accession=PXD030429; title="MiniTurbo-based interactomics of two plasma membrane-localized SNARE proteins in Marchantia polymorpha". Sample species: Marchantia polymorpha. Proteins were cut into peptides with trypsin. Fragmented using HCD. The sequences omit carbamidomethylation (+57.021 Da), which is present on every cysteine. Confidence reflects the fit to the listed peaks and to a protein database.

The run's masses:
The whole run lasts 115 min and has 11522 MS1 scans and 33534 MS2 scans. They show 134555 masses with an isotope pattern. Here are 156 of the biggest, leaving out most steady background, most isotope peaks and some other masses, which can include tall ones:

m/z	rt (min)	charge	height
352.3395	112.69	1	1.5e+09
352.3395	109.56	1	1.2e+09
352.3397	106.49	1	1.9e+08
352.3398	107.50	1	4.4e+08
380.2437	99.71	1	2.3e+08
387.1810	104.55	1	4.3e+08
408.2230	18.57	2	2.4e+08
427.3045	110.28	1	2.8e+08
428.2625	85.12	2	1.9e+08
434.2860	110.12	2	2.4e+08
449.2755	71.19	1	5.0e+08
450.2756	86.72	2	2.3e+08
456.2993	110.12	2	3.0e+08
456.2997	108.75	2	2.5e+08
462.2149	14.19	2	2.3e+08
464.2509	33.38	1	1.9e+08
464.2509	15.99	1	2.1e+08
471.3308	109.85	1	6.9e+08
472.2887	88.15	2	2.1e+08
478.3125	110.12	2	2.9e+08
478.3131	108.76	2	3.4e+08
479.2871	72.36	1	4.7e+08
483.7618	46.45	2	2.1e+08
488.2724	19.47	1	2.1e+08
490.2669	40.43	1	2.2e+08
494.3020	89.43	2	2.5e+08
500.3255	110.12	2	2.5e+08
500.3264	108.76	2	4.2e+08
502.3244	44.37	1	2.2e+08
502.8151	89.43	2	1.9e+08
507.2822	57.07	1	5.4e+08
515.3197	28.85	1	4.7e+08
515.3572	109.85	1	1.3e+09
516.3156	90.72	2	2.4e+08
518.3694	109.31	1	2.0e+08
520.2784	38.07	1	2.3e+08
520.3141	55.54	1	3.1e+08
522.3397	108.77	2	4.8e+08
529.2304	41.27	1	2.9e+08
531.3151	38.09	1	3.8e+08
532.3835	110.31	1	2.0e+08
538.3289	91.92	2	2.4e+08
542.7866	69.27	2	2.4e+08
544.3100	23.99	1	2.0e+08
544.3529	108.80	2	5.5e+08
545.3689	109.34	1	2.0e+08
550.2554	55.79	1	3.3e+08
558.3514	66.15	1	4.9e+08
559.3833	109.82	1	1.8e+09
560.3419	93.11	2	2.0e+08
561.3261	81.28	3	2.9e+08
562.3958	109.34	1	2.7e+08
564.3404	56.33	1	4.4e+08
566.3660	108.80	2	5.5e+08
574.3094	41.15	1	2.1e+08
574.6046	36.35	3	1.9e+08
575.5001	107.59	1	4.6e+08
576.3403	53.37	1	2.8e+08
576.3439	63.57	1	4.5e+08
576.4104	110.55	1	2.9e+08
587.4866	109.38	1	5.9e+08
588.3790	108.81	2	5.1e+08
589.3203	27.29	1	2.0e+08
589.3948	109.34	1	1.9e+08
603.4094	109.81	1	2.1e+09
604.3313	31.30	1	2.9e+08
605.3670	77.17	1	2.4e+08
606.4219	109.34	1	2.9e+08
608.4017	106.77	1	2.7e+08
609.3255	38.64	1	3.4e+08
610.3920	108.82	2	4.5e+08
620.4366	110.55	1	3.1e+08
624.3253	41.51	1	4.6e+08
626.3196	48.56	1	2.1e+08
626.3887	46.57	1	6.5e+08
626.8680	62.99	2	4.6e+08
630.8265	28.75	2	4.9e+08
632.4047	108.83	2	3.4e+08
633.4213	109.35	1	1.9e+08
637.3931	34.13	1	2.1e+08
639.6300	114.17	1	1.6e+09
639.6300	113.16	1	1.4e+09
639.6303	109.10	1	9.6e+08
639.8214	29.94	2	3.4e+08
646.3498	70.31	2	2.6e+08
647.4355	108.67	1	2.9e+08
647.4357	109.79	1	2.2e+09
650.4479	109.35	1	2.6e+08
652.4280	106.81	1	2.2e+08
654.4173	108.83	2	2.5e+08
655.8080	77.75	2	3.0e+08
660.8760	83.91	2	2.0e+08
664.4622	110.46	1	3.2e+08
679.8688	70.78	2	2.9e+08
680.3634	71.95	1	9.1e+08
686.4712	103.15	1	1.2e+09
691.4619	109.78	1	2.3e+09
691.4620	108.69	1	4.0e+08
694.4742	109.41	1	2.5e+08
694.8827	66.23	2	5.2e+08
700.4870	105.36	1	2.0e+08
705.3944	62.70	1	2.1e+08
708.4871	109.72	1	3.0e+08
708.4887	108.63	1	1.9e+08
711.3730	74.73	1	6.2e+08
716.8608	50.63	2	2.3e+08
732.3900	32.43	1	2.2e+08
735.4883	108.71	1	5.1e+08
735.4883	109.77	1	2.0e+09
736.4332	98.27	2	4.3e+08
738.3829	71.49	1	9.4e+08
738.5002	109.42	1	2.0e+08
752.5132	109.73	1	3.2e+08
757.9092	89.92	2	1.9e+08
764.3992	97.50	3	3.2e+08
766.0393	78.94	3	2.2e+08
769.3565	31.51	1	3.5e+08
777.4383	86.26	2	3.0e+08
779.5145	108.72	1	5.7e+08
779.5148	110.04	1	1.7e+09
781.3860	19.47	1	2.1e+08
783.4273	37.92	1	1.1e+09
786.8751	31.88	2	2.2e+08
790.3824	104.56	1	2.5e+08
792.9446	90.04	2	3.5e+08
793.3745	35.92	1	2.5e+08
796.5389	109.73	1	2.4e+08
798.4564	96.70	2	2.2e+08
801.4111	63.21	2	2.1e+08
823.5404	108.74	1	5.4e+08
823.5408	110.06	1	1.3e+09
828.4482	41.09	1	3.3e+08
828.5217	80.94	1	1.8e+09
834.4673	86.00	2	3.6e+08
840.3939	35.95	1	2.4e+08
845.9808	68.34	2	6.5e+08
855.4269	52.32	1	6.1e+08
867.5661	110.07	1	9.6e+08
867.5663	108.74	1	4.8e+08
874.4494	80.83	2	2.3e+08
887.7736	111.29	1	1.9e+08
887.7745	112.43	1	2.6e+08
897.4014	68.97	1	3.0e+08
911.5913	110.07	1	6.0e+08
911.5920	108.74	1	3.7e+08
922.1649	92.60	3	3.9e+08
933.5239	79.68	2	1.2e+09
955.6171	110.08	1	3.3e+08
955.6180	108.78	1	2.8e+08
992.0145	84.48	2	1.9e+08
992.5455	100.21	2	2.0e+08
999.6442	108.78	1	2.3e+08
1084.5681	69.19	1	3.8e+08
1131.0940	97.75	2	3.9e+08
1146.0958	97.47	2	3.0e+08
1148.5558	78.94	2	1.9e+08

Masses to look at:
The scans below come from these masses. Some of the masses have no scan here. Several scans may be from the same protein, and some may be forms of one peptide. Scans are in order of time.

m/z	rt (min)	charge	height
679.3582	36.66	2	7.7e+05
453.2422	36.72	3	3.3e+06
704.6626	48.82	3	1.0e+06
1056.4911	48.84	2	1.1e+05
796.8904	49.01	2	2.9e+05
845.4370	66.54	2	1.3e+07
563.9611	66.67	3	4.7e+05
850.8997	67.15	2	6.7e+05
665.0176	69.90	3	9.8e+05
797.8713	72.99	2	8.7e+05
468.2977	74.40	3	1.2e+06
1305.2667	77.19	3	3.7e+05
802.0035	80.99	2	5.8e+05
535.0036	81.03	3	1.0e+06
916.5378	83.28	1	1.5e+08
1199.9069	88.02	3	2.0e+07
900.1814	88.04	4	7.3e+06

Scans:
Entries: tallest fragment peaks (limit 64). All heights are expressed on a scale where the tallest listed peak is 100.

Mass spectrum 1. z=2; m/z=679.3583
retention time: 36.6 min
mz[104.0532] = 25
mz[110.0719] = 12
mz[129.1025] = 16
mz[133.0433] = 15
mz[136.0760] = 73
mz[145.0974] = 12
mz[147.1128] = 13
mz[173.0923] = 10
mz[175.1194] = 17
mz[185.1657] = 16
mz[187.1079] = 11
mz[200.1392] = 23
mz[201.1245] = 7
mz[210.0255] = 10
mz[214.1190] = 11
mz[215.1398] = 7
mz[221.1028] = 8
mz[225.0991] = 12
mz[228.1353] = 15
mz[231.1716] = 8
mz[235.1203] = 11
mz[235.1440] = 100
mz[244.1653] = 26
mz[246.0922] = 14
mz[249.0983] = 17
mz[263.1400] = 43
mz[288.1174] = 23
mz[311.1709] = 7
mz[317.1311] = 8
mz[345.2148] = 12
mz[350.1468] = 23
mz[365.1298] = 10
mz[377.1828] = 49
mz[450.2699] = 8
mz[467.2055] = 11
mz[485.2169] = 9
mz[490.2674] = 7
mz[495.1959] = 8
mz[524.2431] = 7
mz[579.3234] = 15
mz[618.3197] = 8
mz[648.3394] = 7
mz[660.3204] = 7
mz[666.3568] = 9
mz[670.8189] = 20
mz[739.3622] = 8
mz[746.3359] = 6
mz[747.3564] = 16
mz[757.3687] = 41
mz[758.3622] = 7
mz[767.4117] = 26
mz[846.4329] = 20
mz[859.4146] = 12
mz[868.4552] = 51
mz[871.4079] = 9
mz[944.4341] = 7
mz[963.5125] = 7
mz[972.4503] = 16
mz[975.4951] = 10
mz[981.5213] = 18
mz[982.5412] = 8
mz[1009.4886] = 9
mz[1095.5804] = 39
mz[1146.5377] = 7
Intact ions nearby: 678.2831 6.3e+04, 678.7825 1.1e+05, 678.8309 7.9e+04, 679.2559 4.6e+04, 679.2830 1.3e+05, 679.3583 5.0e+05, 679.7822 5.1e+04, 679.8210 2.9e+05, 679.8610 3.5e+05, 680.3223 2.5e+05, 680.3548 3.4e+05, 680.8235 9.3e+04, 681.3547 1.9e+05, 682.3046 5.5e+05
Annotation: y1 at 147.1128, y2 at 244.1653, y3 at 345.2148, y5 at 579.3234, y6 at 666.3568, y7 at 767.4117, y8 at 868.4552, y10 at 1095.5804, b2 at 263.1400, b3 at 377.1828, b4 at 490.2674, y1-18 at 129.1025, y6-18 at 648.3394, b8-17 at 859.4146, a2 at 235.1440, internal NL-28 at 200.1392, internal VN at 214.1190, internal LT at 215.1398, internal NL at 228.1353, internal PH at 235.1203, imm(H) at 110.0719, imm(Y) at 136.0760
Leading candidate: YVNLTTSPHTPK, 99%
Source protein: Protein arginine N-methyltransferase domain-containing protein (Mp_5g14740, A0AAF6BIF2)

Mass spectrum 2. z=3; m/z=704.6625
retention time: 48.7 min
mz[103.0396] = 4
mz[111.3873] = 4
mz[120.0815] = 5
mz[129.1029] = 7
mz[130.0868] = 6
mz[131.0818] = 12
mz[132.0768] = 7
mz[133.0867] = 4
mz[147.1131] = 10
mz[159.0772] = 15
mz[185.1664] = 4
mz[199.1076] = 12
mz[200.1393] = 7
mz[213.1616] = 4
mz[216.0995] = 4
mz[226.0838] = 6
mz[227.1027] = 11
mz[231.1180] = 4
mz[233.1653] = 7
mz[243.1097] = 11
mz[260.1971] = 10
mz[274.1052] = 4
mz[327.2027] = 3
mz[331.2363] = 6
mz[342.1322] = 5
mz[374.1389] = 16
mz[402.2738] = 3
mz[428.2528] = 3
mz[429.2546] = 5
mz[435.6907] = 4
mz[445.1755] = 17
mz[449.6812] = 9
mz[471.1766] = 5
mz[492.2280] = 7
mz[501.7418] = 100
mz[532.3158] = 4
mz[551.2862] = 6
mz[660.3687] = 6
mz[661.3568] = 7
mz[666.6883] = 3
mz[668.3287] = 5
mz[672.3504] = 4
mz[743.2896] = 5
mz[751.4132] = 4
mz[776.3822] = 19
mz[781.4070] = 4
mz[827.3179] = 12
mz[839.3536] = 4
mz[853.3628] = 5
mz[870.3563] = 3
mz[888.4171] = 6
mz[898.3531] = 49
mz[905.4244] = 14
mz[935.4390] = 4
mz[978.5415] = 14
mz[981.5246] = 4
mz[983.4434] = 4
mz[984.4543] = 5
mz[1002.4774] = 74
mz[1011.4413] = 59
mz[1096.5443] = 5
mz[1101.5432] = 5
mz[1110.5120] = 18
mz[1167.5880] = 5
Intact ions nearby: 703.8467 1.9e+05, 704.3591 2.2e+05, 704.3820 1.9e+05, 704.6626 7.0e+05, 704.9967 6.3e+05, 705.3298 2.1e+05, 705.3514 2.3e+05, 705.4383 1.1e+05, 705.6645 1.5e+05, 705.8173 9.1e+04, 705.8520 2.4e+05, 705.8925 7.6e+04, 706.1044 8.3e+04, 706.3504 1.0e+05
Annotation: y1 at 147.1131, y2 at 260.1971, y3 at 331.2363, y5 at 532.3158, y6 at 661.3568, y7 at 776.3822, y8 at 905.4244, y9 at 1002.4774, y9^2+ at 501.7418, y10 at 1101.5432, b2 at 159.0772, b3 at 274.1052, b8 at 827.3179, b9 at 898.3531, b9^2+ at 449.6812, b10 at 1011.4413, b11 at 1110.5120, b19^2+ at 983.4434, y1-18 at 129.1029, y1-17 at 130.0868, y9-18 at 984.4543, b16-17^2+ at 839.3536, a2 at 131.0818, a9 at 870.3563, internal IV-28 at 185.1664, internal PE-28 at 199.1076, internal IV at 213.1616, internal PE at 227.1027, internal PED at 342.1322, internal PEDE at 471.1766
Leading candidate: SADASEHEAIVPEDENSALK, 99%
Source protein: Small ribosomal subunit protein mS29 (Mp_1g12500, A0AAF6APE1)

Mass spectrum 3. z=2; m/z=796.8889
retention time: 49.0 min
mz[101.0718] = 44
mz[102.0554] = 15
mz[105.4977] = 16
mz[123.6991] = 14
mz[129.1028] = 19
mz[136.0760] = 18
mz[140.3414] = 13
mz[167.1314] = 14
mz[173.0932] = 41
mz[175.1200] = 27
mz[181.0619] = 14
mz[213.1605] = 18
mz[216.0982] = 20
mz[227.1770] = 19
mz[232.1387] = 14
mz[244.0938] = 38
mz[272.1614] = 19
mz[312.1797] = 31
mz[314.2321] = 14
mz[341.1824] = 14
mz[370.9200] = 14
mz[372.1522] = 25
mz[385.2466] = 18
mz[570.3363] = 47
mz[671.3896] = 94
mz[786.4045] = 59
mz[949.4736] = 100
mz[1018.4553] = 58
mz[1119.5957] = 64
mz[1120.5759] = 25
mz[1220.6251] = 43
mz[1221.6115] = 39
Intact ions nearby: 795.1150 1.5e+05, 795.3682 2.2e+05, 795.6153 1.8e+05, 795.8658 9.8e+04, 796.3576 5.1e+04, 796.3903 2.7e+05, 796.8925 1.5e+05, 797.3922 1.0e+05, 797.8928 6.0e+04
Annotation: y1 at 175.1200, y5 at 570.3363, y6 at 671.3896, y7 at 786.4045, y8 at 949.4736, y10 at 1119.5957, y11 at 1220.6251, b2 at 244.0938, b3 at 372.1522, a2 at 216.0982, internal TGL at 272.1614, imm(Q) at 101.0718, imm(E) at 102.0554, imm(Y) at 136.0760
Leading candidate: NEQTGLYDTPVQAR with an M+1 precursor, 99%
Source protein: Small ribosomal subunit protein mS29 (Mp_1g12500, A0AAF6APE1)

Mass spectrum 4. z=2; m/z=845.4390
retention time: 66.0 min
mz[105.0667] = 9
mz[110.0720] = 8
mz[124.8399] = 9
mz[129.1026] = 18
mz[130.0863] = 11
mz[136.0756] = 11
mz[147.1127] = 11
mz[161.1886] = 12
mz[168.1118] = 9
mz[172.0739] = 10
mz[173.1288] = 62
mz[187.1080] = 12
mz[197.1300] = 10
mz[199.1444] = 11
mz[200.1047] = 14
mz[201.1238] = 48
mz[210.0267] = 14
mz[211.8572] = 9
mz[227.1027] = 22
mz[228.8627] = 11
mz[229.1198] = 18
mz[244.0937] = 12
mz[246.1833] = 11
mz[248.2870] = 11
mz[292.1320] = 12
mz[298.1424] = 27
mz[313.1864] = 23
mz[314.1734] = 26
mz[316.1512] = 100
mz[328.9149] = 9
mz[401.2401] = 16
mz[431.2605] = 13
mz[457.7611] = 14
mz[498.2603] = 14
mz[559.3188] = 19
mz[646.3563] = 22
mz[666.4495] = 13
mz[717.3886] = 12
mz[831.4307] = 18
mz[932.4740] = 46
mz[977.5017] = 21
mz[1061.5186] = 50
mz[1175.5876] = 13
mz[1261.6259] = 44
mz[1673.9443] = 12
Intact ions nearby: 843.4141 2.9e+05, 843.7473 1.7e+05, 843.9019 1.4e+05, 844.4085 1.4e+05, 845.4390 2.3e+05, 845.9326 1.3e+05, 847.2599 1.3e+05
Annotation: y1 at 147.1127, y2 at 246.1833, y5 at 431.2605, y7 at 559.3188, y8 at 646.3563, y9 at 717.3886, y10 at 831.4307, y11 at 932.4740, y12 at 1061.5186, y14 at 1261.6259, b2 at 201.1238, b3 at 316.1512, y1-18 at 129.1026, y1-17 at 130.0863, b3-18 at 298.1424, b5-18 at 498.2603, a2 at 173.1288, internal ID at 229.1198
Leading candidate: SIDISLETNASGAGGAVK, 99%
Source protein: Protein arginine N-methyltransferase domain-containing protein (Mp_5g14740, A0AAF6BIF2)

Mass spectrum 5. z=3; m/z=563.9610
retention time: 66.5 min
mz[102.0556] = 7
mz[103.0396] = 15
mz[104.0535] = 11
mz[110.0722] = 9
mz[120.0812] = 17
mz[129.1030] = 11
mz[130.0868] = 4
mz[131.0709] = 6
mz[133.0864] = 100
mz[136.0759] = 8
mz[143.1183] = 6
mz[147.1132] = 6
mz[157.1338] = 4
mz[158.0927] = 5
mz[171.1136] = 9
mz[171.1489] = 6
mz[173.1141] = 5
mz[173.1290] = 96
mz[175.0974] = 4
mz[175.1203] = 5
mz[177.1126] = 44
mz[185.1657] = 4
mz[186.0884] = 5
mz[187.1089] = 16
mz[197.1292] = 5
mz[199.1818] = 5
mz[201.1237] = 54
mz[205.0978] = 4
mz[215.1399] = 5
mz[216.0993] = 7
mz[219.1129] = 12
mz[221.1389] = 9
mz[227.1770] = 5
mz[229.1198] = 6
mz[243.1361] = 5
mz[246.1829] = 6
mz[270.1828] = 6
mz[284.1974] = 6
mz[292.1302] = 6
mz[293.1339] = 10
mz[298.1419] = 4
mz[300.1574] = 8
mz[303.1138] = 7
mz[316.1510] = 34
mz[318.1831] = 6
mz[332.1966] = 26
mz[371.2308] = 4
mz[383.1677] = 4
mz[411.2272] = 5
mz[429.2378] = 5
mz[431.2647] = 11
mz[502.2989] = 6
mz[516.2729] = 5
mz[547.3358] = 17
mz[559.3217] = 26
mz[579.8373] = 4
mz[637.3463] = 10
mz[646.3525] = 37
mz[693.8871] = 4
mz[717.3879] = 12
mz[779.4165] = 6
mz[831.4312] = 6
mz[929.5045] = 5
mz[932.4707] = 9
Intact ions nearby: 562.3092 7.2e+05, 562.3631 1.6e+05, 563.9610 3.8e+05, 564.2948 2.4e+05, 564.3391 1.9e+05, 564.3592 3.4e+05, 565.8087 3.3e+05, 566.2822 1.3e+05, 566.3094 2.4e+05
The same neutral mass as scan 4, in a different charge state and at about the same time. Shared peaks include that scan's y1, y2, y5, y7, y8, y9, y10 and y11.
Annotation: y1 at 147.1132, y2 at 246.1829, y5 at 431.2647, y6 at 502.2989, y7 at 559.3217, y8 at 646.3525, y9 at 717.3879, y10 at 831.4312, y11 at 932.4707, b2 at 201.1237, b3 at 316.1510, b4 at 429.2378, b5 at 516.2729, y1-18 at 129.1030, y1-17 at 130.0868, y6-17^2+ at 243.1361, b3-18 at 298.1419, b4-18 at 411.2272, a2 at 173.1290, internal AV-28 at 143.1183, internal NA-28 at 158.0927, internal AV at 171.1136, internal NA at 186.0884, internal TN at 216.0993, internal ID at 229.1198, imm(E) at 102.0556
Leading candidate: SIDISLETNASGAGGAVK, 99%
Source protein: Protein arginine N-methyltransferase domain-containing protein (Mp_5g14740, A0AAF6BIF2)

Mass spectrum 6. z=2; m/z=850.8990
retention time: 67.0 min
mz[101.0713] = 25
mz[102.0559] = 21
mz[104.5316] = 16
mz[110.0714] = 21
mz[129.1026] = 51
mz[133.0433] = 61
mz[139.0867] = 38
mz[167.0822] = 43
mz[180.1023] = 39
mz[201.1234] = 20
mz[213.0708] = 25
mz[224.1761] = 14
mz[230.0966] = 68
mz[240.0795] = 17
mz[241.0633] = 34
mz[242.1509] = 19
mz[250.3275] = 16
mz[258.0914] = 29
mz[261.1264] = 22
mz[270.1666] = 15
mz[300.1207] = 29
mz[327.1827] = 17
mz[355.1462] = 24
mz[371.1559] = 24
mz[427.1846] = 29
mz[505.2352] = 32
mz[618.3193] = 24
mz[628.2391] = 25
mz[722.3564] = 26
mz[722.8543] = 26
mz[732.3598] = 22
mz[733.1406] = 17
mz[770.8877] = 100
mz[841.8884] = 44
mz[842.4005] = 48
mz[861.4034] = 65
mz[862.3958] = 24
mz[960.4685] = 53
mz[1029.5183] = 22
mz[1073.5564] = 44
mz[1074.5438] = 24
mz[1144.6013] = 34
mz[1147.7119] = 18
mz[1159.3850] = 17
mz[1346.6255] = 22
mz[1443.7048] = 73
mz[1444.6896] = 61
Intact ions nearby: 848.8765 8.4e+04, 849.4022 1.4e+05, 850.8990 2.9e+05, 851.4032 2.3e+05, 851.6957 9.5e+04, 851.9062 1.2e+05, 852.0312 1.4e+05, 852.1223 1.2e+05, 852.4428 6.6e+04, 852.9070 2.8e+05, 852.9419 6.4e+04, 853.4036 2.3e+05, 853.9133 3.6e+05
Annotation: y5 at 505.2352, y6 at 618.3193, y7 at 732.3598, y8 at 861.4034, y9 at 960.4685, y10 at 1073.5564, y11 at 1144.6013, y14 at 1443.7048, y14^2+ at 722.3564, y15^2+ at 770.8877, b2 at 258.0914, b3 at 355.1462, b6 at 628.2391, b2-18 at 240.0795, a1 at 133.0433, a2 at 230.0966, prec-18^2+ at 841.8884, internal LS at 201.1234, internal PSD at 300.1207, internal PSDA at 371.1559, imm(E) at 102.0559, y14^2+ isotope at 722.8543
Leading candidate: CPPSDALVENLSGGER, 99%
Source protein: ABC transporter domain-containing protein (AXG93_531s1170, A0A176VP08)

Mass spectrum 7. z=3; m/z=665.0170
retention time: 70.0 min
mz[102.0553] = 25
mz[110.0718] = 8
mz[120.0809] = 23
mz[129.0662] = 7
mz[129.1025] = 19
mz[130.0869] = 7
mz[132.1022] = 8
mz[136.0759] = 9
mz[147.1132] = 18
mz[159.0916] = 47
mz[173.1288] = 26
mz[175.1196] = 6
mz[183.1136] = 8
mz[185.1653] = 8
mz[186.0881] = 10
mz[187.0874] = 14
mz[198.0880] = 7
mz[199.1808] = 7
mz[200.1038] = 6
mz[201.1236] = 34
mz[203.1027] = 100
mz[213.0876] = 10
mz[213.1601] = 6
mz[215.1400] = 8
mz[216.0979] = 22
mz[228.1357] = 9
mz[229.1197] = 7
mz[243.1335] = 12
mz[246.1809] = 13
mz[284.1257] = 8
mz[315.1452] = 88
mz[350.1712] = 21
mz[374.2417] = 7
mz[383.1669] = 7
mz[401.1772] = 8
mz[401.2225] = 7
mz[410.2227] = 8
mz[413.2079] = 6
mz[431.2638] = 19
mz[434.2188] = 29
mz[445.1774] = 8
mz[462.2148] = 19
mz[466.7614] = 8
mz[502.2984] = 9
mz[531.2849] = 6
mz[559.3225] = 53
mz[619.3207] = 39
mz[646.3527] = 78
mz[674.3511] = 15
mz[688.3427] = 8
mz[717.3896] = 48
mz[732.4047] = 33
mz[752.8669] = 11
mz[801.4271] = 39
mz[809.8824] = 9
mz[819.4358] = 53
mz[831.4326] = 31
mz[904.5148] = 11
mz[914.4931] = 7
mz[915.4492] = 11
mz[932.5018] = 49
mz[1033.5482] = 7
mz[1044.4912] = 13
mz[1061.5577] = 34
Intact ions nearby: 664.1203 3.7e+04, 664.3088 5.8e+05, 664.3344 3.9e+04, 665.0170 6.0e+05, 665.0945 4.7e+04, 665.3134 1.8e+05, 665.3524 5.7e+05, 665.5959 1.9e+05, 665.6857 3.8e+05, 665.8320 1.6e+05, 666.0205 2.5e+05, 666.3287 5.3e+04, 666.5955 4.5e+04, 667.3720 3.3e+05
Against scan 4, the neutral mass is about 303.17 Da heavier. Shared peaks include that scan's y1, y2, y5, y7, y8, y9 and y10. Moved by the same mass: scan 4's b3 to 619.3207 (b5 here).
Annotation: y1 at 147.1132, y2 at 246.1809, y4 at 374.2417, y5 at 431.2638, y6 at 502.2984, y7 at 559.3225, y8 at 646.3527, y9 at 717.3896, y10 at 831.4326, b5 at 619.3207, b6 at 732.4047, b7 at 819.4358, b7^2+ at 410.2227, b8^2+ at 466.7614, b9 at 1061.5577, b9^2+ at 531.2849, b12^2+ at 674.3511, y1-18 at 129.1025, y1-17 at 130.0869, y11-17 at 915.4492, y12-17 at 1044.4912, b7-18 at 801.4271, b7-18^2+ at 401.2225, internal GA at 129.0662, internal SI-28 at 173.1288, internal SI-18 at 183.1136, internal NA at 186.0881, internal TN-18 at 198.0880, internal SI at 201.1236, internal LE-28 at 215.1400, internal TN at 216.0979, internal GAV at 228.1357, internal ID at 229.1197, internal LE at 243.1335, imm(E) at 102.0553, imm(F) at 120.0809
Leading candidate: FRSIDISLETNASGAGGAVK, 99%
Source protein: Protein arginine N-methyltransferase domain-containing protein (Mp_5g14740, A0AAF6BIF2)

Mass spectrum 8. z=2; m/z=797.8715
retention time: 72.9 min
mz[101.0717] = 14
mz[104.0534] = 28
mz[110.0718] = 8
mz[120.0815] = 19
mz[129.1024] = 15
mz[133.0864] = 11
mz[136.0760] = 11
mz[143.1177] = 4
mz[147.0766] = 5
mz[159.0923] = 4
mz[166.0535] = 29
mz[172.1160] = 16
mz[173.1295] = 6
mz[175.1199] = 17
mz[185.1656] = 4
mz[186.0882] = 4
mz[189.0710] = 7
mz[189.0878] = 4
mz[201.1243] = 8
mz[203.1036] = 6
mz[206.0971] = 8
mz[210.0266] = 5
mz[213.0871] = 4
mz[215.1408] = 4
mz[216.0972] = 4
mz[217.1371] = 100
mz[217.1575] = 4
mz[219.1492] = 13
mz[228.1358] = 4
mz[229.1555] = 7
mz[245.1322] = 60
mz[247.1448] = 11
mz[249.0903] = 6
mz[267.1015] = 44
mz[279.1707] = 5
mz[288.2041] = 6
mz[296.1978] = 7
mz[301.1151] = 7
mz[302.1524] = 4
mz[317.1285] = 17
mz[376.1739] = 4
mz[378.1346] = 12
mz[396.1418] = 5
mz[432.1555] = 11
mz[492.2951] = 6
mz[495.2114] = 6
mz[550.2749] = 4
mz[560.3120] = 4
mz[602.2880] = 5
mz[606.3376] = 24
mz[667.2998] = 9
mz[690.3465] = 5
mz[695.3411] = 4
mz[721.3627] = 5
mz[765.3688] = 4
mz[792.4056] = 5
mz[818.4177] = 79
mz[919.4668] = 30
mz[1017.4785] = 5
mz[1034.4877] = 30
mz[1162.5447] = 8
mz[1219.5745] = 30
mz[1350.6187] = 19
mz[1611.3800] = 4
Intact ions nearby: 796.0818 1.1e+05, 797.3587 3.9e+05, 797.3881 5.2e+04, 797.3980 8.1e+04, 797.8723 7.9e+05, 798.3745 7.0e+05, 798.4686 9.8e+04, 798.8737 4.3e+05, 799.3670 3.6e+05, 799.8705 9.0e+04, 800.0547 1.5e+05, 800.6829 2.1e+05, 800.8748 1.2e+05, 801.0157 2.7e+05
Annotation: y1 at 175.1199, y2 at 288.2041, y4 at 492.2951, y5 at 606.3376, y6 at 721.3627, y7 at 818.4177, y8 at 919.4668, y9 at 1034.4877, y10 at 1162.5447, y11 at 1219.5745, y12 at 1350.6187, b2 at 245.1322, b3 at 376.1739, y12-17^2+ at 667.2998, a2 at 217.1371, internal GQ at 186.0882, internal MG at 189.0710, internal PD at 213.0871, internal GQD at 301.1151, internal IMG at 302.1524, internal MGQ at 317.1285, internal MGQD at 432.1555, imm(Q) at 101.0717, imm(M) at 104.0534, imm(F) at 120.0815
Leading candidate: MIMGQDTPDNGFLR, 99%
Source protein: ABC transporter domain-containing protein (AXG93_531s1170, A0A176VP08)

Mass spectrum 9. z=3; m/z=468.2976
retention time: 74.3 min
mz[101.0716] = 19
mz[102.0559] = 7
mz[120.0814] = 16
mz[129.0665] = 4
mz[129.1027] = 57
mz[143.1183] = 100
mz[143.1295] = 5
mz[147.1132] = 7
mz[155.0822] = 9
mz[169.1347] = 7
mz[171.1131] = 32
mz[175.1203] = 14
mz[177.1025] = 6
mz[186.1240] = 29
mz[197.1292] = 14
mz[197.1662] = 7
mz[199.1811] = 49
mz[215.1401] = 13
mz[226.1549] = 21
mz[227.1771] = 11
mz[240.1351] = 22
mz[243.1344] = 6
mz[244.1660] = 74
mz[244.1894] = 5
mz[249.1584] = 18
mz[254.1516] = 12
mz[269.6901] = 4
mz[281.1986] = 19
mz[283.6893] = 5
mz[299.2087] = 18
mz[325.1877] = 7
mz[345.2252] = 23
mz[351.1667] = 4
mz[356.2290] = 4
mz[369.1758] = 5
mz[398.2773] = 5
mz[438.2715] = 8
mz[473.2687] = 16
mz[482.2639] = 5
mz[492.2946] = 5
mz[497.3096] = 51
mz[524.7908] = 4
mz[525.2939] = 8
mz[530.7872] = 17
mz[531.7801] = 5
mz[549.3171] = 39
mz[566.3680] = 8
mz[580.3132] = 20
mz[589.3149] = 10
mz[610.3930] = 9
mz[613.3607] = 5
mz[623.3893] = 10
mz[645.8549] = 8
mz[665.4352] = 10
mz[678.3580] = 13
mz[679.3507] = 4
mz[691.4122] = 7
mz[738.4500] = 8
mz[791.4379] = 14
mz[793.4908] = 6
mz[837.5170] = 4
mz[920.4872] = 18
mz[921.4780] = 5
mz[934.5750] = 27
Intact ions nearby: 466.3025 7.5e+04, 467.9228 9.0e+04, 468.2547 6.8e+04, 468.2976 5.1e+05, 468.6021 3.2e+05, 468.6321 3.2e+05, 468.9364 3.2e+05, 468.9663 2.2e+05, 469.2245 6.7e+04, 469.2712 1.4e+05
Annotation: y1 at 147.1132, y2 at 244.1660, y5 at 497.3096, y5^2+ at 249.1584, y6 at 610.3930, y7 at 738.4500, y8 at 837.5170, y9 at 934.5750, b2 at 171.1131, b4 at 356.2290, b6 at 566.3680, b6^2+ at 283.6893, b7 at 665.4352, b8 at 793.4908, y1-18 at 129.1027, b5-18^2+ at 226.1549, a2 at 143.1183, internal PGV at 254.1516, internal GKL at 299.2087, internal PVQ at 325.1877, internal VGKL at 398.2773, internal LPVQ at 438.2715, imm(Q) at 101.0716
Leading candidate: AVGKLPVQLPGVPK, 99%
Source protein: Small ribosomal subunit protein mS29 (Mp_1g12500, A0AAF6APE1)

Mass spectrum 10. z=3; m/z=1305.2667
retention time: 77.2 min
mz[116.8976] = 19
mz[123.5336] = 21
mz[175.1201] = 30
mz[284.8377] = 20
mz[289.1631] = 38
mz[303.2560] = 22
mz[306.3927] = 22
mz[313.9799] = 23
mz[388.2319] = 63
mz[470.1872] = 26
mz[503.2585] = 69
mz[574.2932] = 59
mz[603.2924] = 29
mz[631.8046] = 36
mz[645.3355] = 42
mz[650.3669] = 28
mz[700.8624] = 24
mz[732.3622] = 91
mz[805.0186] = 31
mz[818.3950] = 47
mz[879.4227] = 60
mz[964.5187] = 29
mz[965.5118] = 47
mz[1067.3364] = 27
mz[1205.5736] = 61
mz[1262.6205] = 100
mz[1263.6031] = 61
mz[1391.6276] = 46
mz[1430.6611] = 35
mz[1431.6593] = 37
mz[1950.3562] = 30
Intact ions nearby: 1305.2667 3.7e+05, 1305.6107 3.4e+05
Annotation: y1 at 175.1201, y2 at 289.1631, y3 at 388.2319, y4 at 503.2585, y5 at 574.2932, y6 at 645.3355, y7 at 732.3622, y8 at 879.4227, y11 at 1205.5736, y11^2+ at 603.2924, y12 at 1262.6205, y12^2+ at 631.8046, y13 at 1391.6276, b7 at 818.3950, b13 at 1430.6611, b13 isotope at 1431.6593
Leading candidate: FLDKADQPVASEEPEQ[Deamidated]DSLYTSAEGPTQFSAADVNR, 55% or FLDKADQPVASEEPEQDSLYTSAEGPTQFSAADVNR with an M+1 precursor, 20% or FLDKADQ[Deamidated]PVASEEPEQDSLYTSAEGPTQFSAADVNR, 10% or something unlisted, 15%
Source protein: Small ribosomal subunit protein mS29 (Mp_1g12500, A0AAF6APE1)

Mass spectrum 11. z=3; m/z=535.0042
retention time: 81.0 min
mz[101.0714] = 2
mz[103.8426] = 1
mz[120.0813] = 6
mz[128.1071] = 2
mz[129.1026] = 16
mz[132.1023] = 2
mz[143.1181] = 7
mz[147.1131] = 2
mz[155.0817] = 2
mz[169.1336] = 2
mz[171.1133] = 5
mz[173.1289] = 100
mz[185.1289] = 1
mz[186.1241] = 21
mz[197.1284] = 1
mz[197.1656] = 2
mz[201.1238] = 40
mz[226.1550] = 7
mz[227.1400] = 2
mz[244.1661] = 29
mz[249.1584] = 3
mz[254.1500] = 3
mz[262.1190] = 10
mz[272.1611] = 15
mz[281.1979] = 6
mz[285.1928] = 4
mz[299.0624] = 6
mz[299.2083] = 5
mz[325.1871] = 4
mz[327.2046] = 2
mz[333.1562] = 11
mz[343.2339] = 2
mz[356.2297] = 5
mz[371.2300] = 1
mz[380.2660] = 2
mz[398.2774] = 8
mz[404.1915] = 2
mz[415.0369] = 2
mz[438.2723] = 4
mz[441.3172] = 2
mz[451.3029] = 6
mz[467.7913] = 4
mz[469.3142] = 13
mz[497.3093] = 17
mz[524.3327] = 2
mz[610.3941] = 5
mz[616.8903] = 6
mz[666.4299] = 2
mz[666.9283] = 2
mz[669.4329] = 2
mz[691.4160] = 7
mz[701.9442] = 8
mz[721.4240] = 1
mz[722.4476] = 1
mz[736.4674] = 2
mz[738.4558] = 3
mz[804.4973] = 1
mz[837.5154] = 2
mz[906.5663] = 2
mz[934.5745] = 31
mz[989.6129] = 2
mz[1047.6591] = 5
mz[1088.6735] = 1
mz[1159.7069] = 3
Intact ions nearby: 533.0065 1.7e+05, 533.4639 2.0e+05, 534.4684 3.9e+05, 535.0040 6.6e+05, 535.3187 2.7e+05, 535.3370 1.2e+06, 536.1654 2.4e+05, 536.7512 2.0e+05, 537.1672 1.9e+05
Against scan 9, the neutral mass is about 200.12 Da heavier. Shared peaks include that scan's y1, y2, y5, y5^2+, y6, y7, y8 and y9. Shifted by that mass: scan 9's b2 to 371.2300 (b4 here).
Annotation: y1 at 147.1131, y2 at 244.1661, y3 at 343.2339, y5 at 497.3093, y5^2+ at 249.1584, y6 at 610.3941, y7 at 738.4558, y8 at 837.5154, y9 at 934.5745, y9^2+ at 467.7913, y10 at 1047.6591, y10^2+ at 524.3327, y12^2+ at 616.8903, y13^2+ at 666.4299, y14^2+ at 701.9442, b2 at 201.1238, b3 at 272.1611, b4 at 371.2300, b7 at 669.4329, y1-18 at 129.1026, y2-18 at 226.1550, y2-17 at 227.1400, y7-17 at 721.4240, b3-18 at 254.1500, a2 at 173.1289, internal AV-28 at 143.1181, internal PG at 155.0817, internal PV-28 at 169.1336, internal AV at 171.1133, internal LA at 185.1289, internal GK at 186.1241, internal PV at 197.1284, internal VGK at 285.1928, internal GKL at 299.2083, internal PVQ at 325.1871, internal AVGK at 356.2297, internal VGKL at 398.2774, internal LPVQ at 438.2723, imm(Q) at 101.0714, y13^2+ isotope at 666.9283
Leading candidate: SLAVGKLPVQLPGVPK, 99%
Source protein: Small ribosomal subunit protein mS29 (Mp_1g12500, A0AAF6APE1)

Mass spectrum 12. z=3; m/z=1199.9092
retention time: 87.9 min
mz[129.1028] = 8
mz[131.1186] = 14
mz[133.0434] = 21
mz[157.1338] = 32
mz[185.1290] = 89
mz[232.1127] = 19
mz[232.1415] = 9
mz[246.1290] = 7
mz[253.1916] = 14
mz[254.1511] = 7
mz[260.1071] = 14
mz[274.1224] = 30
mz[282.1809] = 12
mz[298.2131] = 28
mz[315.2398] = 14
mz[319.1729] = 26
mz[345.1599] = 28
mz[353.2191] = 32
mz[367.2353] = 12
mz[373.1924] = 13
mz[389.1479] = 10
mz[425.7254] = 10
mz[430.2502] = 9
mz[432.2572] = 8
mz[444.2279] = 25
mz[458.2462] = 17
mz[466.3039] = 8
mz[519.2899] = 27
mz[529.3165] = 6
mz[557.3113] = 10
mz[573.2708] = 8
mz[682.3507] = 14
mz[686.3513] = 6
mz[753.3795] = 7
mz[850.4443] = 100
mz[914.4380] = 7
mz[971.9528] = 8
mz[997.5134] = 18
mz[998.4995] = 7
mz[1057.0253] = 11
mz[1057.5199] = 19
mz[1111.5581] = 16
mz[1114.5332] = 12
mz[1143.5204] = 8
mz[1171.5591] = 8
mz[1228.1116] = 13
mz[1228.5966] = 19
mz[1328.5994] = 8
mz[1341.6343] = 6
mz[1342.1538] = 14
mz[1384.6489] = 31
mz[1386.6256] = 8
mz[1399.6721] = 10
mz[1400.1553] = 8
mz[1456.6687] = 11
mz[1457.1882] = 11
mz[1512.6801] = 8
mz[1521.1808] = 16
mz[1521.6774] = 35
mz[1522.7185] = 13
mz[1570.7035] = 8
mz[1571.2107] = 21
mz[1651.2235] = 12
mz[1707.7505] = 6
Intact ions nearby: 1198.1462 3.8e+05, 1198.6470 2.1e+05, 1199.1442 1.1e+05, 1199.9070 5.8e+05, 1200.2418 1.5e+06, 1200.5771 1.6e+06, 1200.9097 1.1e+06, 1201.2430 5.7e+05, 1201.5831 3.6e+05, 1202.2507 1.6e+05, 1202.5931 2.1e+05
Annotation: y2 at 232.1415, y3 at 319.1729, y4 at 432.2572, y5 at 519.2899, y6 at 682.3507, y7 at 753.3795, y8 at 850.4443, y8^2+ at 425.7254, y9 at 997.5134, y10 at 1111.5581, y13 at 1384.6489, y17^2+ at 914.4380, y18^2+ at 971.9528, y20^2+ at 1057.0253, y21^2+ at 1114.5332, y23^2+ at 1228.1116, y25^2+ at 1341.6343, y27^2+ at 1456.6687, y28^2+ at 1521.1808, b2 at 185.1290, b3 at 298.2131, b4 at 458.2462, b5 at 557.3113, b6 at 686.3513, b10 at 1143.5204, y28-17^2+ at 1512.6801, a2 at 157.1338, a4 at 430.2502, a5 at 529.3165, internal CV-28 at 232.1127, internal LC-28 at 246.1290, internal CV at 260.1071, internal LC at 274.1224, internal ALC at 345.1599, internal LCV at 373.1924, internal CVE at 389.1479, internal ALCV at 444.2279, imm(C(cam)) at 133.0434, y20^2+ isotope at 1057.5199, y28^2+ isotope at 1521.6774
Leading candidate: IALCVEDDNLNLDGLDKDTVGSENFPAYSISGR, 99%
Source protein: Protein arginine N-methyltransferase domain-containing protein (Mp_5g14740, A0AAF6BIF2)

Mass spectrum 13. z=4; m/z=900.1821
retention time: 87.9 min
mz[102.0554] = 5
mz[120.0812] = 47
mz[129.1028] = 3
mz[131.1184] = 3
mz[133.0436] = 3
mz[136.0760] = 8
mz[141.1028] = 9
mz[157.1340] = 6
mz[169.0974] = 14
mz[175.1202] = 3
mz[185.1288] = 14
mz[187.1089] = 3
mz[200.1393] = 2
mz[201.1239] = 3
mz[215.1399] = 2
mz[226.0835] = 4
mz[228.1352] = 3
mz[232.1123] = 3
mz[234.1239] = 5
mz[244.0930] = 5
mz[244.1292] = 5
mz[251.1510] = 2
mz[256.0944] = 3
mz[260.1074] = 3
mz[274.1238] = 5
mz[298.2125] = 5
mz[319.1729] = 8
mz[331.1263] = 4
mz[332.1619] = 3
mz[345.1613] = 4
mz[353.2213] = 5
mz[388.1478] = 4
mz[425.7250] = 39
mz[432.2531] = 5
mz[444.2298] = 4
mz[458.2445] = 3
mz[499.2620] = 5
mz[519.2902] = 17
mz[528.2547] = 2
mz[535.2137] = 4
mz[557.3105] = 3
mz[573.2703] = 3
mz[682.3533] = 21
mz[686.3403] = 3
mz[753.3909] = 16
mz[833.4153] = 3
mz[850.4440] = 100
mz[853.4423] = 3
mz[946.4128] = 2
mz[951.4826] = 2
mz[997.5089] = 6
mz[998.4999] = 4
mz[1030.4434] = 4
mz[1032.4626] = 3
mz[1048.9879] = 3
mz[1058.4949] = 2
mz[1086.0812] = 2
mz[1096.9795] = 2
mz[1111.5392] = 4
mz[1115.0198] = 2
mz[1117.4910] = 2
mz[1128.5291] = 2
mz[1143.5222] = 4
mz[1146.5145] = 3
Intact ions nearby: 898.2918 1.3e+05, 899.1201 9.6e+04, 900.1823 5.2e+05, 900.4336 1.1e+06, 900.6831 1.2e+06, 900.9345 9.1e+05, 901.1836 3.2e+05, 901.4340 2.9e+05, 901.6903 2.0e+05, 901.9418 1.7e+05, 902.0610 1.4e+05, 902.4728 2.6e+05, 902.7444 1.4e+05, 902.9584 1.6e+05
The same neutral mass as scan 12, in a different charge state and at about the same time. The peaks in common include scan 12's y3, y4, y5, y6, y7, y8, y8^2+ and y9.
Annotation: y1 at 175.1202, y3 at 319.1729, y4 at 432.2531, y5 at 519.2902, y6 at 682.3533, y7 at 753.3909, y8 at 850.4440, y8^2+ at 425.7250, y9 at 997.5089, y9^2+ at 499.2620, b2 at 185.1288, b3 at 298.2125, b4 at 458.2445, b5 at 557.3105, b9 at 1030.4434, y8-17 at 833.4153, b19-18^2+ at 1048.9879, a2 at 157.1340, internal PA-28 at 141.1028, internal PA at 169.0974, internal NL-28 at 200.1393, internal TV at 201.1239, internal EN-18 at 226.0835, internal NL at 228.1352, internal CV-28 at 232.1123, internal EN at 244.0930, internal DK at 244.1292, internal CV at 260.1074, internal LC at 274.1238, internal SEN at 331.1263, internal PAY at 332.1619, internal ALC at 345.1613, internal GSEN at 388.1478, internal ALCV at 444.2298, imm(E) at 102.0554, imm(F) at 120.0812, imm(C(cam)) at 133.0436, imm(Y) at 136.0760
Leading candidate: IALCVEDDNLNLDGLDKDTVGSENFPAYSISGR, 90%
Source protein: Protein arginine N-methyltransferase domain-containing protein (Mp_5g14740, A0AAF6BIF2)

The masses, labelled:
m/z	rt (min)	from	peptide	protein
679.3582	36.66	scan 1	YVNLTTSPHTPK	Protein arginine N-methyltransferase domain-containing protein (A0AAF6BIF2)
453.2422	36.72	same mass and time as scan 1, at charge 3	YVNLTTSPHTPK	Protein arginine N-methyltransferase domain-containing protein (A0AAF6BIF2)
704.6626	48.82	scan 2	SADASEHEAIVPEDENSALK	Small ribosomal subunit protein mS29 (A0AAF6APE1)
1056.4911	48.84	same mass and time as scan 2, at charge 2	SADASEHEAIVPEDENSALK	Small ribosomal subunit protein mS29 (A0AAF6APE1)
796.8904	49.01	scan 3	NEQTGLYDTPVQAR with an M+1 precursor	Small ribosomal subunit protein mS29 (A0AAF6APE1)
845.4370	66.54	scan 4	SIDISLETNASGAGGAVK	Protein arginine N-methyltransferase domain-containing protein (A0AAF6BIF2)
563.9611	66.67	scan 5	SIDISLETNASGAGGAVK	Protein arginine N-methyltransferase domain-containing protein (A0AAF6BIF2)
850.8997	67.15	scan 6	CPPSDALVENLSGGER	ABC transporter domain-containing protein (A0A176VP08)
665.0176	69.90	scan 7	FRSIDISLETNASGAGGAVK	Protein arginine N-methyltransferase domain-containing protein (A0AAF6BIF2)
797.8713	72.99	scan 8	MIMGQDTPDNGFLR	ABC transporter domain-containing protein (A0A176VP08)
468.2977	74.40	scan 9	AVGKLPVQLPGVPK	Small ribosomal subunit protein mS29 (A0AAF6APE1)
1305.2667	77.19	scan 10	FLDKADQPVASEEPEQ[Deamidated]DSLYTSAEGPTQFSAADVNR (uncertain)	Small ribosomal subunit protein mS29 (A0AAF6APE1)
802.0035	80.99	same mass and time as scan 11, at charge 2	SLAVGKLPVQLPGVPK	Small ribosomal subunit protein mS29 (A0AAF6APE1)
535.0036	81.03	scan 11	SLAVGKLPVQLPGVPK	Small ribosomal subunit protein mS29 (A0AAF6APE1)
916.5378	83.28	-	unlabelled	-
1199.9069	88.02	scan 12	IALCVEDDNLNLDGLDKDTVGSENFPAYSISGR	Protein arginine N-methyltransferase domain-containing protein (A0AAF6BIF2)
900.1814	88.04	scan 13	IALCVEDDNLNLDGLDKDTVGSENFPAYSISGR	Protein arginine N-methyltransferase domain-containing protein (A0AAF6BIF2)

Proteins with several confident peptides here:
- Scans 1, 4, 5, 7, 12 and 13: 4 peptides of Protein arginine N-methyltransferase domain-containing protein (Mp_5g14740, A0AAF6BIF2). These scans cover residues 588-599, 613-645 and 654-673 of its 682 residues.
- Scans 2, 3, 9, 10 and 11: 5 peptides of Small ribosomal subunit protein mS29 (Mp_1g12500, A0AAF6APE1). These scans cover residues 132-187, 307-320 and 458-473 of its 531 residues.
- Scans 6 and 8: 2 peptides of ABC transporter domain-containing protein (AXG93_531s1170, A0A176VP08). These scans cover residues 253-268 and 470-483 of its 654 residues.